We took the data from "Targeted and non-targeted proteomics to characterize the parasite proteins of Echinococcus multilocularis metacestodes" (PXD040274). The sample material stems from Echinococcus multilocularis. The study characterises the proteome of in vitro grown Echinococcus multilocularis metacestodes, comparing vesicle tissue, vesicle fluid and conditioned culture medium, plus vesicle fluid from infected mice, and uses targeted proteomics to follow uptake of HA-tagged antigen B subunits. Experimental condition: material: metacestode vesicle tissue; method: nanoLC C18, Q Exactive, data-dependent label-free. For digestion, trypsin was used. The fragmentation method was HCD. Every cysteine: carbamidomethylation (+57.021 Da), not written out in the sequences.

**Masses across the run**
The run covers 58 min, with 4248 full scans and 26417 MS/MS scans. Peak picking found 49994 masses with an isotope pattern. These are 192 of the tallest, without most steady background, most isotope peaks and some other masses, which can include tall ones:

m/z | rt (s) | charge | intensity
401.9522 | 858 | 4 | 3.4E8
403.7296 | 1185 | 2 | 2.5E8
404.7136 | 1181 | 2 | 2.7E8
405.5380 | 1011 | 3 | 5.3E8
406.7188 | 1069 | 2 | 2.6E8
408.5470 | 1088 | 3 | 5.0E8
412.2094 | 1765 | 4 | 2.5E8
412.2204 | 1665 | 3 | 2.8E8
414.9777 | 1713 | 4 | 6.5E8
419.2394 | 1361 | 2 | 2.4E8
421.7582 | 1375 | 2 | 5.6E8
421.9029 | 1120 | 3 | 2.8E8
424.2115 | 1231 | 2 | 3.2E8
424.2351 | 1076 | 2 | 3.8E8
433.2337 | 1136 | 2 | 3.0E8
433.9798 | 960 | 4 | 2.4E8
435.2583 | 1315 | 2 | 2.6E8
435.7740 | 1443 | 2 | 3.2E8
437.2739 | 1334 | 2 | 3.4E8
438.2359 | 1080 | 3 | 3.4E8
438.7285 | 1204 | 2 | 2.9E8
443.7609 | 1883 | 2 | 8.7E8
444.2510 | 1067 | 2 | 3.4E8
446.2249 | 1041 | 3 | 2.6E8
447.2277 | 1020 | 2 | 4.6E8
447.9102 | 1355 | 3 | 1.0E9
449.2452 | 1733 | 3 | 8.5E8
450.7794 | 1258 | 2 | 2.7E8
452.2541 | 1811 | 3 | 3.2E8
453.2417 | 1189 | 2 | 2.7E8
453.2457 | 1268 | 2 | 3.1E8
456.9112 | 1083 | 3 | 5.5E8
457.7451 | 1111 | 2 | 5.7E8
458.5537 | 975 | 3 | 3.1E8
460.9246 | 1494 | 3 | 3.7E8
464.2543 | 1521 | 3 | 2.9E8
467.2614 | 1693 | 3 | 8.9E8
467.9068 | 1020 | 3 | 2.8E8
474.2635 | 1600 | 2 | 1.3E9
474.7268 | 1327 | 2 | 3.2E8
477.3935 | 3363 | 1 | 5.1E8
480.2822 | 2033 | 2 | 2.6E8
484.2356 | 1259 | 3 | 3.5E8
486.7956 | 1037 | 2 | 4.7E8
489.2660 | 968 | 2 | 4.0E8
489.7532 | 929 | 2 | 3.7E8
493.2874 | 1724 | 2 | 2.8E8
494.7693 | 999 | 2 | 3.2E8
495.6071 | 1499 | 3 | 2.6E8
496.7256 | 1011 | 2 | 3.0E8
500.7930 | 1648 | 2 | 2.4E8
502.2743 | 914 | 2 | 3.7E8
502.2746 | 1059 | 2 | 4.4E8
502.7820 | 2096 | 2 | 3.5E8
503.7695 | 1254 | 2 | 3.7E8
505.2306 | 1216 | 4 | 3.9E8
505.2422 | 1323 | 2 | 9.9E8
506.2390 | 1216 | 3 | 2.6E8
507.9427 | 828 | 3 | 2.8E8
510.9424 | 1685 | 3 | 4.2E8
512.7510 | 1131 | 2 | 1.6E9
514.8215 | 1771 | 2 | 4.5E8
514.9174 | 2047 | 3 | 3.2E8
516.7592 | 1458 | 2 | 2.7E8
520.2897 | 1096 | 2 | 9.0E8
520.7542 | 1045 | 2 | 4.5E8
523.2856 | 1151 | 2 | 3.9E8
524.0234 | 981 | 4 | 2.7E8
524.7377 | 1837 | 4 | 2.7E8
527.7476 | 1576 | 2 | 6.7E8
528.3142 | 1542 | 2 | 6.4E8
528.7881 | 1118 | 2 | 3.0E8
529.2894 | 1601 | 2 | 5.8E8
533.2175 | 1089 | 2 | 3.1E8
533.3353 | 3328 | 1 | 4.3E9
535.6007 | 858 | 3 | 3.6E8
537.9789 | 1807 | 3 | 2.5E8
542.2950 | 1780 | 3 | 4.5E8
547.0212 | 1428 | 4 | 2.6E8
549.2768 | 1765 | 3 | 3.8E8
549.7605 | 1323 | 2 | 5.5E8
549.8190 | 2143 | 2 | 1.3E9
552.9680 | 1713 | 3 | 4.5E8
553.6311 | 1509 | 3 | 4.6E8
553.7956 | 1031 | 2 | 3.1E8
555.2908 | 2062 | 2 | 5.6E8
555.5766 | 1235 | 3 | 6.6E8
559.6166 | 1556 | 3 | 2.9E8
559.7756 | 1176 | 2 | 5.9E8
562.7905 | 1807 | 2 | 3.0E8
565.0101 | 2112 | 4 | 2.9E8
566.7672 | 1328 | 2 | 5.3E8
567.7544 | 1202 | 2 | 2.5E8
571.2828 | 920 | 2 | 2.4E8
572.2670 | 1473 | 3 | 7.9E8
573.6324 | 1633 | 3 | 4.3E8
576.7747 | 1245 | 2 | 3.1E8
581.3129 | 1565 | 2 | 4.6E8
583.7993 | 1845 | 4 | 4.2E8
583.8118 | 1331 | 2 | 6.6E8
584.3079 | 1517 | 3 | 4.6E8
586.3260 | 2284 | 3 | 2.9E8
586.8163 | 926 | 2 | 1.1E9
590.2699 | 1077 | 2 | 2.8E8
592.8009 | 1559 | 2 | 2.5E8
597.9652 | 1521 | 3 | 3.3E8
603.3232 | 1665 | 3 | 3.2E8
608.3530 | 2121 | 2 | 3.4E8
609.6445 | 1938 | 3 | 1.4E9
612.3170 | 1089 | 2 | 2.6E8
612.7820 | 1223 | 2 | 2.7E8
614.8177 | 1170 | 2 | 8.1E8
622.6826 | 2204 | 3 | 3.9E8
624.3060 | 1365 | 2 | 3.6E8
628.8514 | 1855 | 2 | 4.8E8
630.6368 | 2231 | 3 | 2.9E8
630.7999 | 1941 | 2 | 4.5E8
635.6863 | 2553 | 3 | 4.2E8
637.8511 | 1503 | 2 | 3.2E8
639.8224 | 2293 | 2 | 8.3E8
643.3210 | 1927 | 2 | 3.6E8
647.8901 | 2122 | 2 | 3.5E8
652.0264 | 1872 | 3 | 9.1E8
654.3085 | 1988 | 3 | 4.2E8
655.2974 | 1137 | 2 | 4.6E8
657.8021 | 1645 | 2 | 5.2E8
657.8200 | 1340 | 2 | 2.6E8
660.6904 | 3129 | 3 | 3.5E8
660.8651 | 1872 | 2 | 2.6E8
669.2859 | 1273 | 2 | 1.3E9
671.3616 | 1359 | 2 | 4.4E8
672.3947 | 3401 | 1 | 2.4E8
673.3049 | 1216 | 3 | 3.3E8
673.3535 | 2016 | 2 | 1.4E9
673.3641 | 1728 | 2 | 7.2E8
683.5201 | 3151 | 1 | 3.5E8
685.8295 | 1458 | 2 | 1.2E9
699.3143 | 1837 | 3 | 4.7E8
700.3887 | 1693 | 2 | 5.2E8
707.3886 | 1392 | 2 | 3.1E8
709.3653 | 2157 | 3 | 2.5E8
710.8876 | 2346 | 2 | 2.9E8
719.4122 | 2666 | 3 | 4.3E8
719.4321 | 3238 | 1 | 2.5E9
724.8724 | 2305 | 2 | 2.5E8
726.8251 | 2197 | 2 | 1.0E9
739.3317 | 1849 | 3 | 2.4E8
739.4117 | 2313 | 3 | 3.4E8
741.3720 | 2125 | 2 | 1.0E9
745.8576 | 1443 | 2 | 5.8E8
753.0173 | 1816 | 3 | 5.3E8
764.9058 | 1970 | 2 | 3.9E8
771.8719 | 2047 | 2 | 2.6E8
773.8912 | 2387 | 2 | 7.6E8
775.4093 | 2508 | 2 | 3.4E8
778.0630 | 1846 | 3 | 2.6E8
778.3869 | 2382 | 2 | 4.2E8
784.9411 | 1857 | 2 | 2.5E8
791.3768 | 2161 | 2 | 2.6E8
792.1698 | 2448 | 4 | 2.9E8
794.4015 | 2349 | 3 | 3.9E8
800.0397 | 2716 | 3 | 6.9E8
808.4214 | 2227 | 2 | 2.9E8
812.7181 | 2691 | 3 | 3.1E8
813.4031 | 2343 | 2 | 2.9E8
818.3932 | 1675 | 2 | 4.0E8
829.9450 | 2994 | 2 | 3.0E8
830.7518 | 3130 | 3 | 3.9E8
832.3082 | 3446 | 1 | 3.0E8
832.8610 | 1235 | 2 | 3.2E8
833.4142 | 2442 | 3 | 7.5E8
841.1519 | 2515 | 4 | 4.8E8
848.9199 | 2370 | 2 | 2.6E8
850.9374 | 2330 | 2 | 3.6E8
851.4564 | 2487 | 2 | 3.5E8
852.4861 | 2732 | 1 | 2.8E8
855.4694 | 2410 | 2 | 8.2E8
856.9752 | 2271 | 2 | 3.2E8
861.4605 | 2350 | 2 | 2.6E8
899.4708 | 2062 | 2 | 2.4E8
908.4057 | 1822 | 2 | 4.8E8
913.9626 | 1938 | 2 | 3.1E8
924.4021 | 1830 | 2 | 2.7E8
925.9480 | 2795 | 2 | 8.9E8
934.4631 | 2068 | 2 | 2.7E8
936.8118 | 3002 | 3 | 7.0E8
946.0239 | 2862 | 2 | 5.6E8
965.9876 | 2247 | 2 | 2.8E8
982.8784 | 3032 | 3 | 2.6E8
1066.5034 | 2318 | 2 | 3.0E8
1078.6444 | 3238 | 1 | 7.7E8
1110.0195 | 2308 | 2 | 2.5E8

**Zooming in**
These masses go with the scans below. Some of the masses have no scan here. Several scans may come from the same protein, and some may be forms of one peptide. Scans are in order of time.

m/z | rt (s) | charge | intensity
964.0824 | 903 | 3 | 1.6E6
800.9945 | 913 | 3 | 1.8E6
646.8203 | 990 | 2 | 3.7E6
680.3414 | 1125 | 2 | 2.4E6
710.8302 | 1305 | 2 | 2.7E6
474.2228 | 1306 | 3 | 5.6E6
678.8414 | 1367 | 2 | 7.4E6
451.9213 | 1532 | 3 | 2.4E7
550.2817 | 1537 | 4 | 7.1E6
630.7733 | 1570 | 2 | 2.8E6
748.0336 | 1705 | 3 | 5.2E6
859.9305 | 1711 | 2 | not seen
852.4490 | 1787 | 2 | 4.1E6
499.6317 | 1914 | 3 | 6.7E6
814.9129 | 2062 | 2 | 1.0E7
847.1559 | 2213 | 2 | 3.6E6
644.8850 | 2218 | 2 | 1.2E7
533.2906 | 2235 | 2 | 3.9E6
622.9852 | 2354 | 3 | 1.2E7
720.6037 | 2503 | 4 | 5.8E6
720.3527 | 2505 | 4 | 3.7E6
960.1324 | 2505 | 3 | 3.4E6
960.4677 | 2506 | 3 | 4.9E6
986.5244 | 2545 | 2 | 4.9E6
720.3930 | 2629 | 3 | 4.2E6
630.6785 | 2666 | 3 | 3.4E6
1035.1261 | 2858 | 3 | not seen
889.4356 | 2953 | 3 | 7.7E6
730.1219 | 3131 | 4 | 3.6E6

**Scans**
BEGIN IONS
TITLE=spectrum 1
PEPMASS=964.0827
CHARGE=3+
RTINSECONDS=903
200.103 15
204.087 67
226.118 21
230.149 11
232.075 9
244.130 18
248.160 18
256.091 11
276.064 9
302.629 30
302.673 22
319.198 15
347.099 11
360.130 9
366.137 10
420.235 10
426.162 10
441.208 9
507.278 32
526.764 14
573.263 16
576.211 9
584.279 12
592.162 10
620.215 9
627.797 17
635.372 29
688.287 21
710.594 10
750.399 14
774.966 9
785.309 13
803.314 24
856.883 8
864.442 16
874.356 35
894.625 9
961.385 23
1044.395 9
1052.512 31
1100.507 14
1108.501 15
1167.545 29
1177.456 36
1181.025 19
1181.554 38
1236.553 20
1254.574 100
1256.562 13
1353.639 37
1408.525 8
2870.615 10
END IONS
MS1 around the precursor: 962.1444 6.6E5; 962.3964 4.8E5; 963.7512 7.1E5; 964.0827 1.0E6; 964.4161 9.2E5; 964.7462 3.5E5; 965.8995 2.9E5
Peak identities:
mz,ion
200.10,internal AQ
230.15,y2-H2O
232.08,internal CA
244.13,internal DK
248.16,y2
256.09,b3-H2O
276.06,internal DC
319.20,y3
347.10,internal DCA
441.21,b5-H2O
507.28,y5
526.76,y10 2+
573.26,b6
584.28,y11 2+
627.80,y12 2+
635.37,y6
688.29,b7
750.40,y7
785.31,b8-H2O
803.31,b8
856.88,y16 2+
864.44,y8
874.36,b9
961.39,b10
1052.51,y10
1167.55,y11
1177.46,b12
1236.55,y12-H2O
1254.57,y12
1353.64,y13
1408.53,b14
Peptide call: ASDKGNDDASTDCAQVSDSTNDKSTATK picked at isotope +1, 0.99
Source protein: Poly [ADP-ribose] polymerase (A0A068Y2J1)

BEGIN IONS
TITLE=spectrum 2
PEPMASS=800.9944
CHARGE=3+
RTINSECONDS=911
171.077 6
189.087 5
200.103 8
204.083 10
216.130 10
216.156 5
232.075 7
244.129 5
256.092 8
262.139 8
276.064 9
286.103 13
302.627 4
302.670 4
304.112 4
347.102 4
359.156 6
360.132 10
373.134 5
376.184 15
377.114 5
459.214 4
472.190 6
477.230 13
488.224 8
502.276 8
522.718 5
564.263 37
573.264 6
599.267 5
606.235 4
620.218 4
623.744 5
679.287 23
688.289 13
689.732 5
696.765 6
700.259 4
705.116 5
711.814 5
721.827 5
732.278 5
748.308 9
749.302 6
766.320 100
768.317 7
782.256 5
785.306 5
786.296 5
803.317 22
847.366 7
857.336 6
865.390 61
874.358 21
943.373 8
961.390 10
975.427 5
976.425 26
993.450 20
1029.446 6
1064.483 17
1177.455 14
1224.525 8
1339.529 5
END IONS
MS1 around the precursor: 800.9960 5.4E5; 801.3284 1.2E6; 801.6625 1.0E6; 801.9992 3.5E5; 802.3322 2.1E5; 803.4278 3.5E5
Peak identities:
mz,ion
171.08,internal ST-H2O
189.09,internal ST
200.10,internal AQ
232.08,internal CA
244.13,y2-H2O
256.09,b3-H2O
262.14,y2
276.06,internal DC
286.10,internal STD-H2O
304.11,internal STD
347.10,internal DCA
359.16,y3-NH3
360.13,internal CAQ
376.18,y3
377.11,internal TDC
459.21,b5
472.19,b10-H2O 2+
477.23,y4
488.22,y9-H2O 2+
522.72,b11-H2O 2+
564.26,y5
573.26,b6
679.29,y6
688.29,b7
748.31,y7-H2O
749.30,y7-NH3
766.32,y7
785.31,b8-H2O
786.30,b8-NH3
803.32,b8
847.37,y8-H2O
857.34,y16 2+
865.39,y8
874.36,b9
943.37,b10-H2O
961.39,b10
975.43,y9-H2O
976.43,y9-NH3
993.45,y9
1064.48,y10
1177.46,b12
1224.53,y11
1339.53,y12
Peptide call: ASDKGNDDASTDCAQVSDSTNDK, 0.99
Source protein: Poly [ADP-ribose] polymerase (A0A068Y2J1)

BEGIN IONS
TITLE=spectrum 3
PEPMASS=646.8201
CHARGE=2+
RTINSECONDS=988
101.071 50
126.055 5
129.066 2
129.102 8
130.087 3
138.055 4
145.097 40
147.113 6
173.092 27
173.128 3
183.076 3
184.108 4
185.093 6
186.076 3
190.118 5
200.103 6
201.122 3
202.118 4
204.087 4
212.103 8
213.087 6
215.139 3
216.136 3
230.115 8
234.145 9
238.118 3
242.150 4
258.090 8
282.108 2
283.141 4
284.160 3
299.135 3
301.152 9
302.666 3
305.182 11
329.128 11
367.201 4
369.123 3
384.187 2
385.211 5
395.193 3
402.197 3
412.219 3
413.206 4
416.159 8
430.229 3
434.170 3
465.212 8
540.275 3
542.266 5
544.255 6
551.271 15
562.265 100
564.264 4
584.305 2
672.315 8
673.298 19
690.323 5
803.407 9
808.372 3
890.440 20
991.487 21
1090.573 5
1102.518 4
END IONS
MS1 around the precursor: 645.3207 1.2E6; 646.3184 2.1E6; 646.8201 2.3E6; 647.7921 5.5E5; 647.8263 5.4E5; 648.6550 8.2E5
Peak identities:
mz,ion
101.07,Imm-Q
129.10,y1-H2O
130.09,y1-NH3
145.10,a2
147.11,y1
173.09,b2
173.13,internal SL-CO
200.10,internal AQ
201.12,internal SL
202.12,internal QT-CO
212.10,internal QT-H2O
216.14,y2-H2O
230.12,internal QT
234.15,y2
242.15,internal LQ
258.09,internal PC
283.14,b3-H2O
301.15,b3
305.18,y3
329.13,internal PCA
384.19,b4-H2O
402.20,b4
416.16,internal PCAS
430.23,internal QTSL
465.21,y4
544.26,y5-H2O
551.27,y10-H2O 2+
562.27,y5
584.31,b6-H2O
672.32,y6-H2O
673.30,y6-NH3
690.32,y6
803.41,y7
890.44,y8
991.49,y9
1102.52,y10-NH3
Peptide call: TAQTSLQPCASK picked at isotope +1, 0.99
Source protein: Poly [ADP-ribose] polymerase (A0A068Y2J1)

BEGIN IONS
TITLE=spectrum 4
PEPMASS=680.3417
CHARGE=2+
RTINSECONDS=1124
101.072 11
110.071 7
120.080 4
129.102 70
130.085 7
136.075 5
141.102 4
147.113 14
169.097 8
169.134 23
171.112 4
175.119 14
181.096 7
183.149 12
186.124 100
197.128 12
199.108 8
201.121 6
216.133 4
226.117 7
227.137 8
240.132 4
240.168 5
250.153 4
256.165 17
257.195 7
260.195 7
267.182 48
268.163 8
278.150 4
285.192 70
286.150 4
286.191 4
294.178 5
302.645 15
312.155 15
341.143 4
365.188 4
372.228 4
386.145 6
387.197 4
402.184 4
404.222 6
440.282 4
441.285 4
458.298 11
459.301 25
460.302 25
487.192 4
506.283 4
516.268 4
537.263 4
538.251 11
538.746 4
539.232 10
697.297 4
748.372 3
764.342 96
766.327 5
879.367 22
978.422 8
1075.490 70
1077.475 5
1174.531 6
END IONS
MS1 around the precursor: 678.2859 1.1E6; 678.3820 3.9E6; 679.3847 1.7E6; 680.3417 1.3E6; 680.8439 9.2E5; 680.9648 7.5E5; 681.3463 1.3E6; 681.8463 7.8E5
Peak identities:
mz,ion
101.07,Imm-Q
129.10,y1-H2O
130.09,y1-NH3
147.11,y1
169.10,b2-NH3
169.13,internal VP-CO
186.12,b2
197.13,internal VP
226.12,internal PQ
257.20,a3
267.18,b3-H2O
268.16,b3-NH3
278.15,y2
285.19,b3
312.16,internal PVD
341.14,internal DPQ
537.26,internal PVDPQ
538.25,y9 2+
539.23,y4
697.30,internal PVDPQC
764.34,y6
879.37,y7
1075.49,y9
Peptide call: GKVPVDPQCTMK, 0.99
Source protein: Poly [ADP-ribose] polymerase (A0A068Y2J1)

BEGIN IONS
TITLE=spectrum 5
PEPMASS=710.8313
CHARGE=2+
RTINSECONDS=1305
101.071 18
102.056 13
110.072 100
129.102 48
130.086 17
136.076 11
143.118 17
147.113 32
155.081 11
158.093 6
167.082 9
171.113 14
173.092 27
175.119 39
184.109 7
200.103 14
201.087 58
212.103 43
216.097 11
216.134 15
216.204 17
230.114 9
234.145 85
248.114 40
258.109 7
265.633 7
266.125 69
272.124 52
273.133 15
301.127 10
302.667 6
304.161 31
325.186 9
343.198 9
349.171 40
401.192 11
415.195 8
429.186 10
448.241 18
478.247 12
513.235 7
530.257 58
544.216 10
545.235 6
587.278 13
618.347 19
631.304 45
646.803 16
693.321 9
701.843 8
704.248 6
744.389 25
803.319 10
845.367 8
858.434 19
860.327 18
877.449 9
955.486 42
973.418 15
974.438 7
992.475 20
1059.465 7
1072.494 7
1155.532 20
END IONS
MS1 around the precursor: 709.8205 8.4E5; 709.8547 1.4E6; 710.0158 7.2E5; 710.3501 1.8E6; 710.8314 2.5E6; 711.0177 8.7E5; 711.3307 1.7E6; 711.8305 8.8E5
Peak identities:
mz,ion
101.07,a2
110.07,Imm-H
129.10,y1-H2O
130.09,y1-NH3
136.08,Imm-Y
143.12,internal GL-CO
147.11,y1
171.11,internal GL
216.13,y2-H2O
234.15,y2
248.11,b3-H2O
266.13,b3
349.17,y3
401.19,a4
429.19,b4
448.24,y4
544.22,b5
618.35,y6
646.80,y11 2+
704.25,b6
803.32,b7
860.33,b8
877.45,y8
973.42,b9
992.48,y9
1072.49,b10
1155.53,y10
Peptide call: GAHYDCVGLVDSK, 0.99
Source protein: Apoptosis inducing factor 1 mitochondrial (EmuJ_000069410, A0A087VXF2)

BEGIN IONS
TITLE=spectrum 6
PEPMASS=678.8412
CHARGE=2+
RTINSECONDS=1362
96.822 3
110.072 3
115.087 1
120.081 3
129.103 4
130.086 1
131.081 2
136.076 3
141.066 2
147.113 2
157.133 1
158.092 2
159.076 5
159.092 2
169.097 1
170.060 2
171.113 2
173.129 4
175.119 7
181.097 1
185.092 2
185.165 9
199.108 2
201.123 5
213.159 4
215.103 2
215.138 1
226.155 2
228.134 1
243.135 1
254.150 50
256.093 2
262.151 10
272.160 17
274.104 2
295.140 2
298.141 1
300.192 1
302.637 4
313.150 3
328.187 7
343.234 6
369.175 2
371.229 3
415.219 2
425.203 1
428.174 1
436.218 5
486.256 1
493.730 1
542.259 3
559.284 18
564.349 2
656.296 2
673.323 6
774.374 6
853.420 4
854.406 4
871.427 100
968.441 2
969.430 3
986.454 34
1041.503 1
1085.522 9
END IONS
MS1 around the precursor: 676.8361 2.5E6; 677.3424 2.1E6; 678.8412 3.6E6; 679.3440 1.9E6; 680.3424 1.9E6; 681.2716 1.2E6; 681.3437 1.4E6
Peak identities:
mz,ion
131.08,a2
141.07,b2-H2O
158.09,y1-NH3
159.08,b2
169.10,internal PA
171.11,internal PT-CO
173.13,internal SL-CO
175.12,y1
181.10,internal PT-H2O
185.17,internal LV-CO
199.11,internal PT
201.12,internal SL
213.16,internal LV
215.10,internal VD
254.15,b3-H2O
262.15,y2
272.16,b3
295.14,internal PTN-H2O
298.14,internal PAE
300.19,internal SLV
313.15,internal PTN
328.19,internal LVD
343.23,a4
371.23,b4
415.22,internal SLVD
428.17,internal DPTN
436.22,y8 2+
486.26,b5
493.73,y9 2+
542.26,y5-NH3
559.28,y5
656.30,y6-NH3
673.32,y6
774.37,y7
853.42,y8-H2O
854.41,y8-NH3
871.43,y8
968.44,y9-H2O
969.43,y9-NH3
986.45,y9
1085.52,y10
Peptide call: ASLVDPTNPAESR, 0.99
Source protein: Apoptosis inducing factor 1 mitochondrial (EmuJ_000069410, A0A087VXF2)

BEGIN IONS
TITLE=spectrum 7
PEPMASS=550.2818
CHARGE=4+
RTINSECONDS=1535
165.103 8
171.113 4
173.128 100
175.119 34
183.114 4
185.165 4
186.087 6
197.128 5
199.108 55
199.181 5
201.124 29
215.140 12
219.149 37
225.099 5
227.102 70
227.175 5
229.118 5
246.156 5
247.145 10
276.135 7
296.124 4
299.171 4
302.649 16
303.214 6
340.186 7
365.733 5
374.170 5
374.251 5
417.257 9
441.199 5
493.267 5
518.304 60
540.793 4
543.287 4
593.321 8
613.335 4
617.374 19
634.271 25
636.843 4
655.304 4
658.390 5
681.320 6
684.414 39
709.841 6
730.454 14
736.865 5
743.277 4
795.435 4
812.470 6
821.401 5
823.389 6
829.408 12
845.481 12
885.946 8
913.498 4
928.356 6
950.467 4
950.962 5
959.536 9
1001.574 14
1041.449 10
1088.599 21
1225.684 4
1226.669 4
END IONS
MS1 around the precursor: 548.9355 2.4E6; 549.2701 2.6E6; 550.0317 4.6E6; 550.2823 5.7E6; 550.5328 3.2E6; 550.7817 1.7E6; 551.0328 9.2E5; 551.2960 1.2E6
Peak identities:
mz,ion
171.11,internal LG
173.13,a2
175.12,y1
183.11,b2-H2O
186.09,internal GQ
197.13,internal VP
199.11,internal PE-CO
201.12,b2
225.10,internal SH
227.10,internal PE
229.12,internal DL
299.17,internal LGQ
303.21,y2
340.19,internal PEL
365.73,y6 2+
417.26,y3
518.30,y4
613.34,y11 2+
617.37,y5
730.45,y6
736.87,y13 2+
829.41,y15 2+
845.48,y7
885.95,y16 2+
950.47,y17 2+
950.96,y17 2+ isotope
1001.57,y9
1088.60,y10
1225.68,y11
Peptide call: TVPELGQCSHSGVDLVTNKR picked at isotope +1, 0.99
Source protein: Apoptosis inducing factor 1 mitochondrial (EmuJ_000069410, A0A087VXF2)

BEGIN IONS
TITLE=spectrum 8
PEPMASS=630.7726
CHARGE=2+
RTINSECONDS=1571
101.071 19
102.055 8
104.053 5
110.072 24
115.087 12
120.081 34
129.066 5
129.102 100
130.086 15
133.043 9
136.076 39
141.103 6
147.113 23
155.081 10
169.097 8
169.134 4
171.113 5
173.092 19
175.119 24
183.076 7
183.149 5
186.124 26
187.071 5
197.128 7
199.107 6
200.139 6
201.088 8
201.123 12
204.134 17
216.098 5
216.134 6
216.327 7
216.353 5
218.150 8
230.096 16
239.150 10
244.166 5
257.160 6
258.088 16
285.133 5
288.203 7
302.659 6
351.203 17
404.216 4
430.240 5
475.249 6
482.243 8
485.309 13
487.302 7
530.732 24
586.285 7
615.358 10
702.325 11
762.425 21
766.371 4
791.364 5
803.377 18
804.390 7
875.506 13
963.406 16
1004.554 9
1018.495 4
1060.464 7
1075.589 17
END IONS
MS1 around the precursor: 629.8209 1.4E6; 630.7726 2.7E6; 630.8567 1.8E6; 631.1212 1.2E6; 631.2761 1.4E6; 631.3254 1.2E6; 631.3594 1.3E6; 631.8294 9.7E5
Peak identities:
mz,ion
102.06,a1
104.05,Imm-M
120.08,Imm-F
129.10,y1-H2O
130.09,y1-NH3
133.04,Imm-C(cam)
136.08,Imm-Y
147.11,y1
173.09,a2
183.08,b2-H2O
201.09,b2
204.13,y2
351.20,y3
482.24,y4
530.73,y9 2+
702.33,y6
803.38,y7
963.41,y8
1060.46,y9
Peptide call: EAPCTGYMFGK, 0.99
Source protein: Poly [ADP-ribose] polymerase (A0A068Y2J1)
Probably co-isolated: GKAELFQGIAAR [z=2] - y1 175.12, b2 186.12, b3 257.16, y5 487.30, y6 615.36, y7 762.43, y8 875.51, y9 1004.55, y10 1075.59

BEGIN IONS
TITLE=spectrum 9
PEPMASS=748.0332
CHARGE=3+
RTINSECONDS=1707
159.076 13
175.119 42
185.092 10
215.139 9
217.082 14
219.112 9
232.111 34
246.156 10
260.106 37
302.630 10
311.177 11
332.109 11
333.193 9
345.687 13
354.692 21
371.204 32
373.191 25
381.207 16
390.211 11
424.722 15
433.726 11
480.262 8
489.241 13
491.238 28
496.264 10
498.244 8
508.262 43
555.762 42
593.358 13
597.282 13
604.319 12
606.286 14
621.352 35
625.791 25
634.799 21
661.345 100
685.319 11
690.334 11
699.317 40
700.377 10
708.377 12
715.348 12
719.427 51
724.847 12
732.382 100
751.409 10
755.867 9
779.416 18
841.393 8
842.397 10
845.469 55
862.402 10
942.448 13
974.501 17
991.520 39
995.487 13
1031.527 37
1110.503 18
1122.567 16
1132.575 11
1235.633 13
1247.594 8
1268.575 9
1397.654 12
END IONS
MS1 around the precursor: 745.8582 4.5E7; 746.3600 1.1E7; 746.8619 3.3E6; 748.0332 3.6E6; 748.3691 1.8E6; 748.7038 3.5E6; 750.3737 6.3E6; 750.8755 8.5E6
Peak identities:
mz,ion
159.08,internal SA
175.12,y1
217.08,internal SE
246.16,y2
311.18,b5 2+
332.11,internal SED
345.69,b6-H2O 2+
354.69,b6 2+
371.20,b3
381.21,b7-H2O 2+
390.21,b7 2+
424.72,b8-H2O 2+
433.73,b8 2+
489.24,b9-H2O 2+
491.24,y4
498.24,b9 2+
508.26,b4
555.76,b10 2+
597.28,b11-H2O 2+
604.32,y5
606.29,b11 2+
621.35,b5
625.79,b12-H2O 2+
634.80,b12 2+
661.35,y6
699.32,b13 2+
708.38,b6
715.35,y7-NH3
732.38,y7
755.87,b14 2+
779.42,b7
845.47,y8
974.50,y9
995.49,b9
1031.53,y10
1110.50,b10
1132.58,y11
1247.59,y12
1268.58,b12
Peptide call: RVDHISASEDTGELAGLNMAR, 0.99
Source protein: Apoptosis inducing factor 1 mitochondrial (EmuJ_000069410, A0A087VXF2)

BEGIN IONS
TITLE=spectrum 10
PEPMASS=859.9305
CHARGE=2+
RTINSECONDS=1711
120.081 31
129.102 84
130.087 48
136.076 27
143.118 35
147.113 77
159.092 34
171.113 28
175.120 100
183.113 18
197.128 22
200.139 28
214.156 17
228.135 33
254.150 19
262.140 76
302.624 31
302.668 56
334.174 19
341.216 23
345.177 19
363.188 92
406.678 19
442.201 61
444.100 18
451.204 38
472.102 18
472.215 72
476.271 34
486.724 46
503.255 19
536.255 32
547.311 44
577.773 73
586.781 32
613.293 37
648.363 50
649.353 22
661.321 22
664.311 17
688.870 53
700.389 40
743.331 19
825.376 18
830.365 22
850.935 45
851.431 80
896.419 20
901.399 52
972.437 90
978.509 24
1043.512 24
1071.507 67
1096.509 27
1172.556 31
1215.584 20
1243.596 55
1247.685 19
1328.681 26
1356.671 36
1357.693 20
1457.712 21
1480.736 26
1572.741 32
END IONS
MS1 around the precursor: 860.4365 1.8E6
Peak identities:
mz,ion
129.10,y1-H2O
130.09,y1-NH3
143.12,internal AV-CO
147.11,y1
171.11,internal AV
262.14,y2
345.18,y3-H2O
363.19,y3
406.68,b8-H2O 2+
442.20,b9-H2O 2+
451.20,b9 2+
472.22,b4
476.27,y4
486.72,b10 2+
536.26,b11 2+
547.31,y5
577.77,b12-H2O 2+
586.78,b12 2+
613.29,b13-H2O 2+
648.36,y6
743.33,b7
830.37,b8
850.94,precursor-H2O 2+
851.43,precursor-H2O 2+ isotope
901.40,b9
972.44,b10
1043.51,a11
1071.51,b11
1172.56,b12
1243.60,b13
1328.68,a14
1356.67,b14
1457.71,b15
1572.74,b16
Peptide call: RAEDEAASAAVTALTDK, 0.99
Source protein: Apoptosis inducing factor 1 mitochondrial (EmuJ_000069410, A0A087VXF2)

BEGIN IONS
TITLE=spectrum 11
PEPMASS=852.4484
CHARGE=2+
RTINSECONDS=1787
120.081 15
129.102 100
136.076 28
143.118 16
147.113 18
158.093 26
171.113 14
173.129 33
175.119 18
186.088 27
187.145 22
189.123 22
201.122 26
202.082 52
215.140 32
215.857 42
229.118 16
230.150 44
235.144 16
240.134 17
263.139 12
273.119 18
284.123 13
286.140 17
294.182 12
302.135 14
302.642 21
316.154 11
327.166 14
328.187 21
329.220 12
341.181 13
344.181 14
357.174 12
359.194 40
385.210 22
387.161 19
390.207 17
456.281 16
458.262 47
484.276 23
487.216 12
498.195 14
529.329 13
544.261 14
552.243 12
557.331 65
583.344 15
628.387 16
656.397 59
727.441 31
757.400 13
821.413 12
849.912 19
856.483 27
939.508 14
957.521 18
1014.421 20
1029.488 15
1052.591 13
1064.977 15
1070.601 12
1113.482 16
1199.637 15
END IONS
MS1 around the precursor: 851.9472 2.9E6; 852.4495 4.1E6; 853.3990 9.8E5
Peak identities:
mz,ion
171.11,y2-H2O
189.12,y2
230.15,b2
273.12,internal SNA
284.12,internal AET-H2O
286.14,y3-NH3
302.14,internal AET
328.19,internal EVV
341.18,b3-H2O
344.18,internal ETL
357.17,internal LEN
359.19,b3
387.16,internal NSNA
456.28,internal KEVV
458.26,b4
487.22,y5-NH3
557.33,b5
656.40,b6
727.44,b7
856.48,b8
939.51,b9-H2O
957.52,b9
1029.49,y10-H2O
1052.59,b10-H2O
1070.60,b10
1199.64,b11
Peptide call: TKEVVVAETLENSNAV picked at isotope +1, 0.99
Source protein: Apoptosis inducing factor 1 mitochondrial (EmuJ_000069410, A0A087VXF2)

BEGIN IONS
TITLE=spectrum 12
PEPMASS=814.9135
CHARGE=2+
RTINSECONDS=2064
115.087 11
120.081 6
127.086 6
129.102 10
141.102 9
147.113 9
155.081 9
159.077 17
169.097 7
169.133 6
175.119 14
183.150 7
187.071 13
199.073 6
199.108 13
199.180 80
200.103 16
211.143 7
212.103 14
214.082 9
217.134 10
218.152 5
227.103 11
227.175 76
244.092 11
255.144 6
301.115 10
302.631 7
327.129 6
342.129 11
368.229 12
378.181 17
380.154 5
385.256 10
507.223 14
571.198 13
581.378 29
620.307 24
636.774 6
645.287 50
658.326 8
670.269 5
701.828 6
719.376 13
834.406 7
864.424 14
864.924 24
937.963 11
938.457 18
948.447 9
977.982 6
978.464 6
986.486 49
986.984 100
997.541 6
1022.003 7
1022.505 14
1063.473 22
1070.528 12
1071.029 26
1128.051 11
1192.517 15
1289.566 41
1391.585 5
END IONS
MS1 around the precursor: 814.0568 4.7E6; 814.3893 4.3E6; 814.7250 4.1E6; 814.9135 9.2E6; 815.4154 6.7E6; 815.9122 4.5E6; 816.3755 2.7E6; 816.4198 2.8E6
Peak identities:
mz,ion
129.10,y1-H2O
147.11,y1
199.18,a2
218.15,y2
227.18,b2
342.13,internal PED
378.18,y3
507.22,y4
571.20,internal PEDND
620.31,y5
636.77,y11-NH3 2+
645.29,y11 2+
670.27,internal PEDNDV
701.83,y12 2+
719.38,y6
834.41,y7
948.45,y8
1063.47,y9
1192.52,y10
1289.57,y11
Peptide call: LILPEDNDVLECAK, 0.99
Source protein: Apoptosis inducing factor 1 mitochondrial (EmuJ_000069410, A0A087VXF2)
Probably co-isolated: DAGGPAPFGCELRDETGEPVPIR [z=3] - y1 175.12, b2 187.07, b3 244.09, b4 301.12, y3 385.26, y5 581.38

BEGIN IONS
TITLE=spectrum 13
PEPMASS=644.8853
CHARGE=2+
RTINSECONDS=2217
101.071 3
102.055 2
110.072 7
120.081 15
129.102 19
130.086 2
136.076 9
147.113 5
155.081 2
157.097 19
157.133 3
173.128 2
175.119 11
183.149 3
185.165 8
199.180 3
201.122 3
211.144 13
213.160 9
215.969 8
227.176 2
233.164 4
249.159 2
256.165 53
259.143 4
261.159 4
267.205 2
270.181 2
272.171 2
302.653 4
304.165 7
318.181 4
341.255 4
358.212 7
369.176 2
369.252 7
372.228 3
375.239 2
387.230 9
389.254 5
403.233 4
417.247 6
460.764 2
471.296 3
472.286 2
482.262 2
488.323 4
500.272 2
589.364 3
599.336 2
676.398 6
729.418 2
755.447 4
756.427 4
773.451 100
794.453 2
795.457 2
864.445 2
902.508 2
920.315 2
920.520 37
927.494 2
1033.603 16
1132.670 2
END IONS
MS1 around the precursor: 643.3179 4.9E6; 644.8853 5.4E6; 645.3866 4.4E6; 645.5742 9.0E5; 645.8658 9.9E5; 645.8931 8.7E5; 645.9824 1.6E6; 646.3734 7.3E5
Peak identities:
mz,ion
120.08,Imm-F
129.10,a2
157.10,b2
175.12,y1
185.17,internal VL-CO
213.16,internal VL
233.16,internal LF-CO
256.17,b3
261.16,internal LF
341.26,a4
358.21,internal LFP
369.25,b4
387.23,y7 2+
460.76,y8 2+
471.30,y4-NH3
488.32,y4
500.27,internal PSTTI
589.36,y5
599.34,internal PSTTIV
676.40,y6
755.45,y7-H2O
756.43,y7-NH3
773.45,y7
920.52,y8
1033.60,y9
1132.67,y10
Peptide call: GVVLFPSTTIVR, 0.98
Source protein: Apoptosis inducing factor 1 mitochondrial (EmuJ_000069410, A0A087VXF2)

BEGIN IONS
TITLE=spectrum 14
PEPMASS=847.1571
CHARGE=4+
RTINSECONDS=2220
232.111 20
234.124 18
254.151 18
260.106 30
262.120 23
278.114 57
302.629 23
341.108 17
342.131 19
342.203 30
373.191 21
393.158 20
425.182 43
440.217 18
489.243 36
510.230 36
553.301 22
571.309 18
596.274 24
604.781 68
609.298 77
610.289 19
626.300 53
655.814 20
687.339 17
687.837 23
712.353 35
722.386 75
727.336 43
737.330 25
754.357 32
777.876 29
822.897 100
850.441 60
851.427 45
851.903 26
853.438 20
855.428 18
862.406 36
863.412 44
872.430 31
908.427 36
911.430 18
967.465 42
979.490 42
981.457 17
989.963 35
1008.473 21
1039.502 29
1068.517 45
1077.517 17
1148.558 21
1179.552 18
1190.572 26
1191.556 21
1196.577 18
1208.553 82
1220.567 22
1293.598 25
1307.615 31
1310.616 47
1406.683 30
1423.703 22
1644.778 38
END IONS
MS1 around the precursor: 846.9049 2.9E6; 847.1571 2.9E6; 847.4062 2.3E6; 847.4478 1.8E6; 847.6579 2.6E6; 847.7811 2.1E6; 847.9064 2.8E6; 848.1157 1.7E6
Peak identities:
mz,ion
234.12,internal NF-CO
262.12,internal NF
278.11,internal YN
393.16,internal NFM
425.18,internal YNF
489.24,y4
510.23,b5
604.78,b11 2+
609.30,b6
626.30,y5
655.81,y11 2+
712.35,y12 2+
722.39,b7
737.33,y6-NH3
754.36,y6
777.88,y13 2+
850.44,b8
908.43,y15 2+
967.47,y8
979.49,b9
981.46,b17 2+
989.96,y16 2+
1039.50,y17 2+
1068.52,y9
1179.55,y10-NH3
1196.58,y10
1208.55,b11
1293.60,y11-NH3
1307.62,b12
1310.62,y11
1406.68,b13
1423.70,y12
Peptide call: AETAHVLQENDVVYNFMLNQTNVQHNNNK picked at isotope +1, 0.99
Source protein: Poly [ADP-ribose] polymerase (A0A068Y2J1)

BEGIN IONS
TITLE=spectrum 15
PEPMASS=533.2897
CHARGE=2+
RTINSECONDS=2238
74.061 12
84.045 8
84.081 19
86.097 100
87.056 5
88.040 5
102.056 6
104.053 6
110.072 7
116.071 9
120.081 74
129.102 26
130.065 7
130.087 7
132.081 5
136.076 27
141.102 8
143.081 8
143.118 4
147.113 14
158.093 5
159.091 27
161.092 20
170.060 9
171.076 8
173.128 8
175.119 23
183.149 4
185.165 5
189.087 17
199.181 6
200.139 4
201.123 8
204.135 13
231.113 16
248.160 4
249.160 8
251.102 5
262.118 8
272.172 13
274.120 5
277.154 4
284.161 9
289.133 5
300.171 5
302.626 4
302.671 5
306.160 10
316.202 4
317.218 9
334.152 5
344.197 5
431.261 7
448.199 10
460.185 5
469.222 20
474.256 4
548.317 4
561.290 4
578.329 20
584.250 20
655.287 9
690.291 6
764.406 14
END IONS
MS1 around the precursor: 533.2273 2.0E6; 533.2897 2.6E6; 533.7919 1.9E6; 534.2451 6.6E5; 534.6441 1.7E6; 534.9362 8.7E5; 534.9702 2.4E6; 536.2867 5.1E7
Peak identities:
mz,ion
74.06,a1
84.08,Imm-K-NH3
86.10,Imm-L/I
87.06,Imm-N
120.08,Imm-F
129.10,y1-H2O
130.09,y1-NH3
147.11,y1
159.09,Imm-W
161.09,a2
171.08,b2-H2O
173.13,internal SL-CO
189.09,b2
201.12,internal SL
204.14,y2
262.12,internal FN
284.16,b3-H2O
300.17,internal LW
306.16,internal WF-CO
317.22,y3
334.15,internal WF
431.26,y4
448.20,internal WFN
474.26,y8-NH3 2+
578.33,y5
764.41,y6
Peptide call: TSLWFNIGK, 0.99
Source protein: Apoptosis inducing factor 1 mitochondrial (EmuJ_000069410, A0A087VXF2)

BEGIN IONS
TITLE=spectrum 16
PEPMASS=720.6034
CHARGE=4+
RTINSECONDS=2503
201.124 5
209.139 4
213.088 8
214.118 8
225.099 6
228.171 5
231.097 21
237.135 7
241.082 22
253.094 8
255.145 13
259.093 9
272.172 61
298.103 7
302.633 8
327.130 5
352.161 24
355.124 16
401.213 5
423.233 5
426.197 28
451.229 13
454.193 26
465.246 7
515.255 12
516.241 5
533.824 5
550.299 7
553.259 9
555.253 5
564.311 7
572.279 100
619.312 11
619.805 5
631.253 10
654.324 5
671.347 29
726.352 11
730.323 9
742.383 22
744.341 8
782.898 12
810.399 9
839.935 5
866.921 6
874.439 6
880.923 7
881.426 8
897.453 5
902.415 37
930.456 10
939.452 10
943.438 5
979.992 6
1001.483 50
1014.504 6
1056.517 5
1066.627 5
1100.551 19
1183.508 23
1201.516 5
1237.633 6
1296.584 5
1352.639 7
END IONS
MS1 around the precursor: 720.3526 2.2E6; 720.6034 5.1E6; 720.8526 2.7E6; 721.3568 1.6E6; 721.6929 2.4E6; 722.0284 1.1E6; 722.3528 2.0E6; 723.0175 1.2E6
Peak identities:
mz,ion
209.14,internal HV-CO
214.12,internal GGV
225.10,internal DH-CO
228.17,internal VK
231.10,a2
237.14,internal HV
241.08,b2-H2O
253.09,internal DH
255.15,y2-NH3
259.09,b2
272.17,y2
298.10,b3-H2O
352.16,internal VDH
355.12,b4-H2O
401.21,y3
451.23,internal VDHV
454.19,b5-H2O
465.25,internal IVDH
515.26,y4
553.26,b6-H2O
555.25,y5-NH3
572.28,y5
619.31,y11 2+
654.32,y6-NH3
671.35,y6
726.35,y13 2+
742.38,y7
782.90,y14 2+
810.40,b8-H2O
880.92,b16-H2O 2+
881.43,b16-H2O 2+ isotope
902.42,y8
930.46,b17-H2O 2+
939.45,b17 2+
979.99,b18-H2O 2+
1001.48,y9
1100.55,y10
1183.51,b11-H2O
1201.52,b11
1296.58,b12-H2O
1352.64,y12
Peptide call: EEGGVVKEEEDLIVDHVVCAVGNEPR picked at isotope +1, 0.99
Source protein: Apoptosis inducing factor 1 mitochondrial (EmuJ_000069410, A0A087VXF2)

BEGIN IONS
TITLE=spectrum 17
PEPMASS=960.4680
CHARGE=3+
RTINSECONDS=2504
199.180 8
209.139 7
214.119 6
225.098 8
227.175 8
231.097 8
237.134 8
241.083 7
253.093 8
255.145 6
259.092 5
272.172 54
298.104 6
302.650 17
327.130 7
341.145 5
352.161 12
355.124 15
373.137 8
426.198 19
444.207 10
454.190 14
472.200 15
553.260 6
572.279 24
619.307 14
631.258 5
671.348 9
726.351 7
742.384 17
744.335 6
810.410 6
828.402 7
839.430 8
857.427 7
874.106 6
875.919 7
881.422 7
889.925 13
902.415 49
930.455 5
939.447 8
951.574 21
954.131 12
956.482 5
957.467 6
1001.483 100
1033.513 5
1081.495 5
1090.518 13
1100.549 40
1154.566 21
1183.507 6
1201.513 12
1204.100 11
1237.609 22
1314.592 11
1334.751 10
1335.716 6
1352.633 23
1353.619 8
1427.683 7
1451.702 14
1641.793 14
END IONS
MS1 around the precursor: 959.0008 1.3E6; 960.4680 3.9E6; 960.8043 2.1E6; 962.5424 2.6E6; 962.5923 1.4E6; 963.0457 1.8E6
Peak identities:
mz,ion
199.18,internal LI-CO
209.14,internal HV-CO
214.12,internal GGV
225.10,internal DH-CO
227.18,internal LI
231.10,a2
237.13,internal HV
241.08,b2-H2O
253.09,internal DH
255.15,y2-NH3
259.09,b2
272.17,y2
298.10,b3-H2O
341.15,internal NEP
352.16,internal VDH
355.12,b4-H2O
373.14,b4
444.21,a5
454.19,b5-H2O
472.20,b5
553.26,b6-H2O
572.28,y5
619.31,y11 2+
671.35,y6
726.35,y13 2+
742.38,y7
810.41,b8-H2O
828.40,b8
839.43,y15 2+
874.11,y24 3+
881.42,b16-NH3 2+
889.93,b16 2+
902.42,y8
930.46,b17-H2O 2+
939.45,b17 2+
954.13,precursor-H2O 3+
1001.48,y9
1090.52,y19 2+
1100.55,y10
1154.57,y20 2+
1183.51,b11-H2O
1201.51,b11
1204.10,y21 2+
1237.61,y11
1314.59,b12
1352.63,y12
1427.68,b13
1451.70,y13
1641.79,b15
Peptide call: EEGGVVKEEEDLIVDHVVCAVGNEPR picked at isotope +1, 0.99
Source protein: Apoptosis inducing factor 1 mitochondrial (EmuJ_000069410, A0A087VXF2)

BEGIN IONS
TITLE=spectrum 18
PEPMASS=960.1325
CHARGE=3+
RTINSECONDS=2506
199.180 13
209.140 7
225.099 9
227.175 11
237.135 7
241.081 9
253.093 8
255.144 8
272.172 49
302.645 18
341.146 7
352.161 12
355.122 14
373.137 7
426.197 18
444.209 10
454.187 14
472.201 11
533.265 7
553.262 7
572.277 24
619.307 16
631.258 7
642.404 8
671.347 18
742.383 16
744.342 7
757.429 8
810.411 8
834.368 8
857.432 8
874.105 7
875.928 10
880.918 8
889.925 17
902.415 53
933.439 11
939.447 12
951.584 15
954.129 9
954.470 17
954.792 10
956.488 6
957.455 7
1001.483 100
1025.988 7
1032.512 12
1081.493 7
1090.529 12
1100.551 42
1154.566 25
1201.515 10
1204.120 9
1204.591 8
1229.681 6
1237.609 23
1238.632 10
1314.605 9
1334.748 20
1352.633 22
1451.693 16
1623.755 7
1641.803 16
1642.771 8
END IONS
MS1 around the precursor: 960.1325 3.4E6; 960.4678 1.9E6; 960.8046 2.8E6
Peak identities:
mz,ion
199.18,internal LI-CO
209.14,internal HV-CO
225.10,internal DH-CO
227.18,internal LI
237.14,internal HV
241.08,b2-H2O
253.09,internal DH
255.14,y2-NH3
272.17,y2
341.15,internal NEP
352.16,internal VDH
355.12,b4-H2O
373.14,b4
444.21,a5
454.19,b5-H2O
472.20,b5
553.26,b6-H2O
572.28,y5
619.31,y11 2+
671.35,y6
742.38,y7
810.41,b8-H2O
874.11,y24 3+
880.92,b16-H2O 2+
889.93,b16 2+
902.42,y8
939.45,b17 2+
954.13,precursor-H2O 3+
954.47,precursor-NH3 3+
957.46,b9
1001.48,y9
1025.99,y18 2+
1090.53,y19 2+
1100.55,y10
1154.57,y20 2+
1201.52,b11
1237.61,y11
1314.61,b12
1352.63,y12
1451.69,y13
1623.76,b15-H2O
1641.80,b15
Peptide call: EEGGVVKEEEDLIVDHVVCAVGNEPR, 0.99
Source protein: Apoptosis inducing factor 1 mitochondrial (EmuJ_000069410, A0A087VXF2)

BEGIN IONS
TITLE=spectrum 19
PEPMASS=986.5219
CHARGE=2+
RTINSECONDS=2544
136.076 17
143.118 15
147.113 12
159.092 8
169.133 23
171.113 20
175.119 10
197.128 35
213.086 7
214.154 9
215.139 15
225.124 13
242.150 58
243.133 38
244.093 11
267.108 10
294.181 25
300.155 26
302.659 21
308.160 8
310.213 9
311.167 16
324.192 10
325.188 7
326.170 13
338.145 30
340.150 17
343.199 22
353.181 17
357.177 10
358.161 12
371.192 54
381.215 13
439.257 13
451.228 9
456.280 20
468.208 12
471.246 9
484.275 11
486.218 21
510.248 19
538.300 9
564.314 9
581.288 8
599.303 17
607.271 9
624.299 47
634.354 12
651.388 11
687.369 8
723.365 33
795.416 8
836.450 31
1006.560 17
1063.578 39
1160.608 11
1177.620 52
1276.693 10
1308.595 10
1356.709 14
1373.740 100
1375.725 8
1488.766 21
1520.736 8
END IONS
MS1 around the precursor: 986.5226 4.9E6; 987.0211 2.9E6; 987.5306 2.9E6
Peak identities:
mz,ion
143.12,internal GL-CO
147.11,y1
169.13,internal PV-CO
171.11,internal GL
197.13,internal PV
213.09,internal DP
214.15,a3
215.14,internal LE-CO
225.12,internal LE-H2O
242.15,b3
243.13,internal LE
294.18,y2
300.16,internal GLE
326.17,internal LDP
340.15,internal ELD-H2O
343.20,a4
353.18,b4-H2O
358.16,internal ELD
371.19,b4
456.28,a5
471.25,internal LELD
484.28,b5
538.30,internal PVNGGL
581.29,b6-H2O
599.30,b6
607.27,y5-NH3
624.30,y5
687.37,y13 2+
723.37,y6
795.42,b8
836.45,y7
1006.56,y9
1063.58,y10
1177.62,y11
1276.69,y12
1356.71,y13-NH3
1373.74,y13
1488.77,y14
Peptide call: AGLELDPVNGGLLVNSEFK, 0.99
Source protein: Apoptosis inducing factor 1 mitochondrial (EmuJ_000069410, A0A087VXF2)

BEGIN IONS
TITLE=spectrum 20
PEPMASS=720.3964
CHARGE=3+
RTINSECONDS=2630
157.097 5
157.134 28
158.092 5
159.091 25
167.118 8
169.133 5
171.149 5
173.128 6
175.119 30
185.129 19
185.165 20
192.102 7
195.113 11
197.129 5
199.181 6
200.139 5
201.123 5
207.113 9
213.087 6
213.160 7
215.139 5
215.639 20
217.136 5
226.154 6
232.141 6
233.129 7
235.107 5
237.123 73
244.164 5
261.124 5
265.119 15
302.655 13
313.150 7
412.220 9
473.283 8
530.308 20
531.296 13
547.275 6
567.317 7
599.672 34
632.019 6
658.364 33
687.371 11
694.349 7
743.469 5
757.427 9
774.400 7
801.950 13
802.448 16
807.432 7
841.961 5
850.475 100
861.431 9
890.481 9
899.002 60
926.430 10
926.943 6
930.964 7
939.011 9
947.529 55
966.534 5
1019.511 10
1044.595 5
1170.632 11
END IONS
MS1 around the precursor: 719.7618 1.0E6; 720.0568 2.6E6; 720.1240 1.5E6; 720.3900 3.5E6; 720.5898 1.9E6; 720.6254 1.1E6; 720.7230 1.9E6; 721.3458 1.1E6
Peak identities:
mz,ion
158.09,y1-NH3
159.09,Imm-W
167.12,internal PP-CO
169.13,internal PV-CO
173.13,internal LS-CO
175.12,y1
185.17,internal VL-CO
195.11,internal PP
197.13,internal PV
201.12,internal LS
213.16,internal VL
233.13,internal YP-CO
237.12,a2
261.12,internal YP
265.12,b2
530.31,internal PYIR
547.28,y3
599.67,y15 3+
632.02,y16 3+
774.40,y6
801.95,y13 2+
802.45,y13 2+ isotope
841.96,y14-NH3 2+
850.48,y14 2+
861.43,y7
890.48,b16-H2O 2+
899.00,y15 2+
939.01,y16-NH3 2+
947.53,y16 2+
1170.63,y10
Peptide call: TYPPPYIRPVLSGGLWWR picked at isotope +1, 0.90
Source protein: Apoptosis inducing factor 1 mitochondrial (EmuJ_000069410, A0A087VXF2)

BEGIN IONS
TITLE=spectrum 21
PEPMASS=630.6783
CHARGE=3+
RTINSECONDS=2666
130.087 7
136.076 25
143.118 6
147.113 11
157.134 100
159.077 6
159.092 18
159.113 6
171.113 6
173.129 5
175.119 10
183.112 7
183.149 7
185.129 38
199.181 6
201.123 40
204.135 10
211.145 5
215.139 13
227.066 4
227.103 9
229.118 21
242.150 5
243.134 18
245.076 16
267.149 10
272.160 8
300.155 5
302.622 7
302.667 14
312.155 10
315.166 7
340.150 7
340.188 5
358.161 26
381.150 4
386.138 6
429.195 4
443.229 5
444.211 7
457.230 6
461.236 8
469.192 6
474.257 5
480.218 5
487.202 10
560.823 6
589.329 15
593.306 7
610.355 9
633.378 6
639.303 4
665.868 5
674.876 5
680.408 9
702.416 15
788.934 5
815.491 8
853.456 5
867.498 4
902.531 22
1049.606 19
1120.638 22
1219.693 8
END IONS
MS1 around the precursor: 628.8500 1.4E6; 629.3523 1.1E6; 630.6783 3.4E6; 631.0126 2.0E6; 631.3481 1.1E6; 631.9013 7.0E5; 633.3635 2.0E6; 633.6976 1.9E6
Peak identities:
mz,ion
130.09,y1-NH3
143.12,internal VA-CO
147.11,y1
157.13,a2
171.11,internal VA
173.13,internal SI-CO
183.11,internal SI-H2O
185.13,b2
201.12,internal SI
204.14,y2
215.14,internal LE-CO
227.07,internal ED-H2O
229.12,internal DI
243.13,internal LE
245.08,internal ED
300.16,internal EVA
315.17,y3-H2O
340.15,internal LED-H2O
358.16,internal LED
429.20,b4
443.23,y4-H2O
444.21,y4-NH3
457.23,internal DIEV
461.24,y4
487.20,internal EDIE
560.82,y10 2+
589.33,y5
610.36,y11 2+
665.87,y12-H2O 2+
674.88,y12 2+
702.42,y6
788.93,y14 2+
815.49,y7
853.46,y15 2+
902.53,y8
1049.61,y9
1120.64,y10
Peptide call: ALEDIEVAFSIIKQEGK, 0.99
Source protein: Poly [ADP-ribose] polymerase (A0A068Y2J1)

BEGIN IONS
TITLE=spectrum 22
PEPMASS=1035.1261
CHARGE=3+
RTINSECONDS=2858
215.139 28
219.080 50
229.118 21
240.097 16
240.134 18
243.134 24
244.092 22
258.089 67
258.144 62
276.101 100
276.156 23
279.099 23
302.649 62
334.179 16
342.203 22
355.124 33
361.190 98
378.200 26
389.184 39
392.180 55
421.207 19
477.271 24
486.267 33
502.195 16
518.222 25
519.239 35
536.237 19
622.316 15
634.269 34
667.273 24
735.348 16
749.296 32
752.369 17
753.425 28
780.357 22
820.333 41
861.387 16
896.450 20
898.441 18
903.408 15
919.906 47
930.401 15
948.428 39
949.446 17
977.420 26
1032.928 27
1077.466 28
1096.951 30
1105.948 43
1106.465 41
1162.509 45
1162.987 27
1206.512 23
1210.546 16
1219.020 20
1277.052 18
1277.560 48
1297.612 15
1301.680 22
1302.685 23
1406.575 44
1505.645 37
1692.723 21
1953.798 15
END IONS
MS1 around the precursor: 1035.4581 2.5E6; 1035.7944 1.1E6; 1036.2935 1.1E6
Peak identities:
mz,ion
215.14,internal IE-CO
219.08,b2
229.12,internal DL
243.13,internal IE
244.09,internal QD
258.09,b3-H2O
258.14,y2-H2O
276.10,b3
276.16,y2
279.10,internal YD
334.18,internal GLY
342.20,internal DLI
361.19,a4
389.18,b4
392.18,internal LYD
421.21,internal SGLY
519.24,y4
634.27,y5
667.27,b6
749.30,y6
752.37,a7
780.36,b7
820.33,y7
919.91,y16 2+
930.40,y8-H2O
948.43,y8
977.42,y17 2+
1032.93,y18-NH3 2+
1077.47,y9
1096.95,y19-H2O 2+
1105.95,y19 2+
1162.51,y20 2+
1206.51,y10
1210.55,y21-NH3 2+
1277.56,y11
1406.58,y12
1505.65,y13
1953.80,y17
Peptide call: MSGLYDLIEQDFGEVEAEEKADDNEEK, 0.99
Source protein: Poly [ADP-ribose] polymerase (A0A068Y2J1)

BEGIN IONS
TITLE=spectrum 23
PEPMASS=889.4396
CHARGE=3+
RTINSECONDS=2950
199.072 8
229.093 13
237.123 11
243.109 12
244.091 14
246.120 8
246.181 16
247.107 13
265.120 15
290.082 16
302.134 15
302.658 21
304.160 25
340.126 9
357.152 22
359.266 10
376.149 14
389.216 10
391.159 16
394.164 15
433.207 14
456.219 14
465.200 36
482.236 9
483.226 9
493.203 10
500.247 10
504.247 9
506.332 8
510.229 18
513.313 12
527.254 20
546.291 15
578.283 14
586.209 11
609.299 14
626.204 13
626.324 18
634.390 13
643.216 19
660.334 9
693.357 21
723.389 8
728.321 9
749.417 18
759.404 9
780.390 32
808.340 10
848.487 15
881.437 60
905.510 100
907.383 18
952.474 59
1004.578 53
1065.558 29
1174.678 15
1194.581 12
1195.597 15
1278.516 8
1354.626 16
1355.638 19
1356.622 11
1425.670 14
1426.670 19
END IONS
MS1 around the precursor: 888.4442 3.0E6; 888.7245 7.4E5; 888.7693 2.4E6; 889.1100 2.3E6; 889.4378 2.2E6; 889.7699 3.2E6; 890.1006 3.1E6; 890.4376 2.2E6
Peak identities:
mz,ion
229.09,b3
243.11,internal GGQ
304.16,y2
340.13,b4-NH3
357.15,b4
433.21,y3
456.22,b5
510.23,b6-NH3
527.25,b6
546.29,y4
609.30,b7-NH3
626.32,b7
693.36,y5
780.39,y6
881.44,y7
952.47,y8
1065.56,y9
1354.63,y11
1355.64,y11 isotope
1425.67,y12
1426.67,y12 isotope
Peptide call: NGGQVAVLGSN(deam)QLACELATSFLEER picked at isotope +2, 0.65 or NGGQVAVLGSNQ(deam)LACELATSFLEER picked at isotope +2, 0.15 or NGGQVAVLGSNQLACELATSFLEER picked at isotope +3, 0.10
Source protein: Apoptosis inducing factor 1 mitochondrial (EmuJ_000069410, A0A087VXF2)

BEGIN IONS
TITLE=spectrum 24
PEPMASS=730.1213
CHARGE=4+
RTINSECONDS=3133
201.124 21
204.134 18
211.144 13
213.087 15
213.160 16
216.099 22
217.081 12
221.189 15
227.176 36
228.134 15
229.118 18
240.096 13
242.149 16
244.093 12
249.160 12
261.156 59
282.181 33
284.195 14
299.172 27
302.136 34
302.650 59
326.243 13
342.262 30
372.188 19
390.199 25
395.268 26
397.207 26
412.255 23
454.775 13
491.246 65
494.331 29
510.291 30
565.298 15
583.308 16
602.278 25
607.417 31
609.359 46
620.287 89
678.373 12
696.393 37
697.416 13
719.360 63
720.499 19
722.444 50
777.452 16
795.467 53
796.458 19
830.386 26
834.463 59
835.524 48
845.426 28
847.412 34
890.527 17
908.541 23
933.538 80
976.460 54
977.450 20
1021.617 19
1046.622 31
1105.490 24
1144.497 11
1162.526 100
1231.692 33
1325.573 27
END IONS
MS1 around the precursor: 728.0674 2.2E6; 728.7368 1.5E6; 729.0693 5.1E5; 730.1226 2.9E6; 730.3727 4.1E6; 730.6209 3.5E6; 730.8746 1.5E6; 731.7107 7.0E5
Peak identities:
mz,ion
201.12,internal VE-CO
204.13,y2
211.14,internal PL
213.09,internal DP
213.16,internal LV
216.10,internal TN
217.08,internal DT
227.18,internal LL
228.13,internal QV
229.12,internal VE
242.15,internal IAG
244.09,internal AGD
261.16,y3
282.18,internal PLA
284.20,internal ALV
302.14,b3
326.24,internal LVL
372.19,y4-H2O
390.20,y4
395.27,internal PLAL
397.21,internal DPLA
491.25,y5
494.33,internal PLALV
565.30,b6-H2O
583.31,b6
602.28,y6-H2O
607.42,internal PLALVL
620.29,y6
678.37,b7-H2O
696.39,b7
719.36,y7
777.45,b8-H2O
795.47,b8
830.39,y8-NH3
847.41,y8
890.53,b9-H2O
908.54,b9
976.46,y9
1021.62,b10
1105.49,y10
1144.50,y11-H2O
1162.53,y11
1325.57,y12
Peptide call: SVDPLALVLLIAGDTNYGEEQVETEGGK, 0.99
Source protein: Apoptosis inducing factor 1 mitochondrial (EmuJ_000069410, A0A087VXF2)

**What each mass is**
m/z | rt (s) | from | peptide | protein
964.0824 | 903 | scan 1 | ASDKGNDDASTDCAQVSDSTNDKSTATK picked at isotope +1 | Poly [ADP-ribose] polymerase (A0A068Y2J1)
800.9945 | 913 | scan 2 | ASDKGNDDASTDCAQVSDSTNDK | Poly [ADP-ribose] polymerase (A0A068Y2J1)
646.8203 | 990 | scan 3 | TAQTSLQPCASK picked at isotope +1 | Poly [ADP-ribose] polymerase (A0A068Y2J1)
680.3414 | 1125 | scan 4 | GKVPVDPQCTMK | Poly [ADP-ribose] polymerase (A0A068Y2J1)
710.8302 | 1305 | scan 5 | GAHYDCVGLVDSK | Apoptosis inducing factor 1 mitochondrial (A0A087VXF2)
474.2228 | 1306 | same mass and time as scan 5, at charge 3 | GAHYDCVGLVDSK | Apoptosis inducing factor 1 mitochondrial (A0A087VXF2)
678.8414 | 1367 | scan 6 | ASLVDPTNPAESR | Apoptosis inducing factor 1 mitochondrial (A0A087VXF2)
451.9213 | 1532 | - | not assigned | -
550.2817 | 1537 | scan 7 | TVPELGQCSHSGVDLVTNKR picked at isotope +1 | Apoptosis inducing factor 1 mitochondrial (A0A087VXF2)
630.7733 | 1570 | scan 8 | EAPCTGYMFGK | Poly [ADP-ribose] polymerase (A0A068Y2J1)
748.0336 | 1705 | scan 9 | RVDHISASEDTGELAGLNMAR | Apoptosis inducing factor 1 mitochondrial (A0A087VXF2)
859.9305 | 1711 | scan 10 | RAEDEAASAAVTALTDK | Apoptosis inducing factor 1 mitochondrial (A0A087VXF2)
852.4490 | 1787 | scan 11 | TKEVVVAETLENSNAV picked at isotope +1 | Apoptosis inducing factor 1 mitochondrial (A0A087VXF2)
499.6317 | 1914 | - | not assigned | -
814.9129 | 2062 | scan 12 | LILPEDNDVLECAK | Apoptosis inducing factor 1 mitochondrial (A0A087VXF2)
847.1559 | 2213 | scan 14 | AETAHVLQENDVVYNFMLNQTNVQHNNNK picked at isotope +1 | Poly [ADP-ribose] polymerase (A0A068Y2J1)
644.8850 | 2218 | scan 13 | GVVLFPSTTIVR | Apoptosis inducing factor 1 mitochondrial (A0A087VXF2)
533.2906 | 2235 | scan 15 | TSLWFNIGK | Apoptosis inducing factor 1 mitochondrial (A0A087VXF2)
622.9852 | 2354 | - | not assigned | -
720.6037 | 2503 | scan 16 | EEGGVVKEEEDLIVDHVVCAVGNEPR picked at isotope +1 | Apoptosis inducing factor 1 mitochondrial (A0A087VXF2)
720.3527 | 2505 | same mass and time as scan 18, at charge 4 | EEGGVVKEEEDLIVDHVVCAVGNEPR | Apoptosis inducing factor 1 mitochondrial (A0A087VXF2)
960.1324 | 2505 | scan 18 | EEGGVVKEEEDLIVDHVVCAVGNEPR | Apoptosis inducing factor 1 mitochondrial (A0A087VXF2)
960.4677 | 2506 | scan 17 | EEGGVVKEEEDLIVDHVVCAVGNEPR picked at isotope +1 | Apoptosis inducing factor 1 mitochondrial (A0A087VXF2)
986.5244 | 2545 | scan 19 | AGLELDPVNGGLLVNSEFK | Apoptosis inducing factor 1 mitochondrial (A0A087VXF2)
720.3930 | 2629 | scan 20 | TYPPPYIRPVLSGGLWWR picked at isotope +1 | Apoptosis inducing factor 1 mitochondrial (A0A087VXF2)
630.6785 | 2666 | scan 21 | ALEDIEVAFSIIKQEGK | Poly [ADP-ribose] polymerase (A0A068Y2J1)
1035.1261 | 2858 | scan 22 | MSGLYDLIEQDFGEVEAEEKADDNEEK | Poly [ADP-ribose] polymerase (A0A068Y2J1)
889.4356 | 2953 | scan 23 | NGGQVAVLGSN(deam)QLACELATSFLEER picked at isotope +2 (uncertain) | Apoptosis inducing factor 1 mitochondrial (A0A087VXF2)
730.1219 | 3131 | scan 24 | SVDPLALVLLIAGDTNYGEEQVETEGGK | Apoptosis inducing factor 1 mitochondrial (A0A087VXF2)

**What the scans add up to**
- Scans 1, 2, 3, 4, 8, 14, 21 and 22: 8 peptides of Poly [ADP-ribose] polymerase (A0A068Y2J1). These scans cover residues 22-49, 54-94, 121-132, 160-186, 323-339 and 436-446 of its 585 residues.
- Scans 5, 6, 7, 9, 10, 11, 12, 13, 15, 16, 17, 18, 19, 20, 23 and 24: 14 peptides of Apoptosis inducing factor 1 mitochondrial (EmuJ_000069410, A0A087VXF2). These scans cover residues 152-197, 281-300, 323-347, 399-423, 432-457, 464-482, 506-526, 561-582, 645-658, 681-697 and 712-727 of its 727 residues.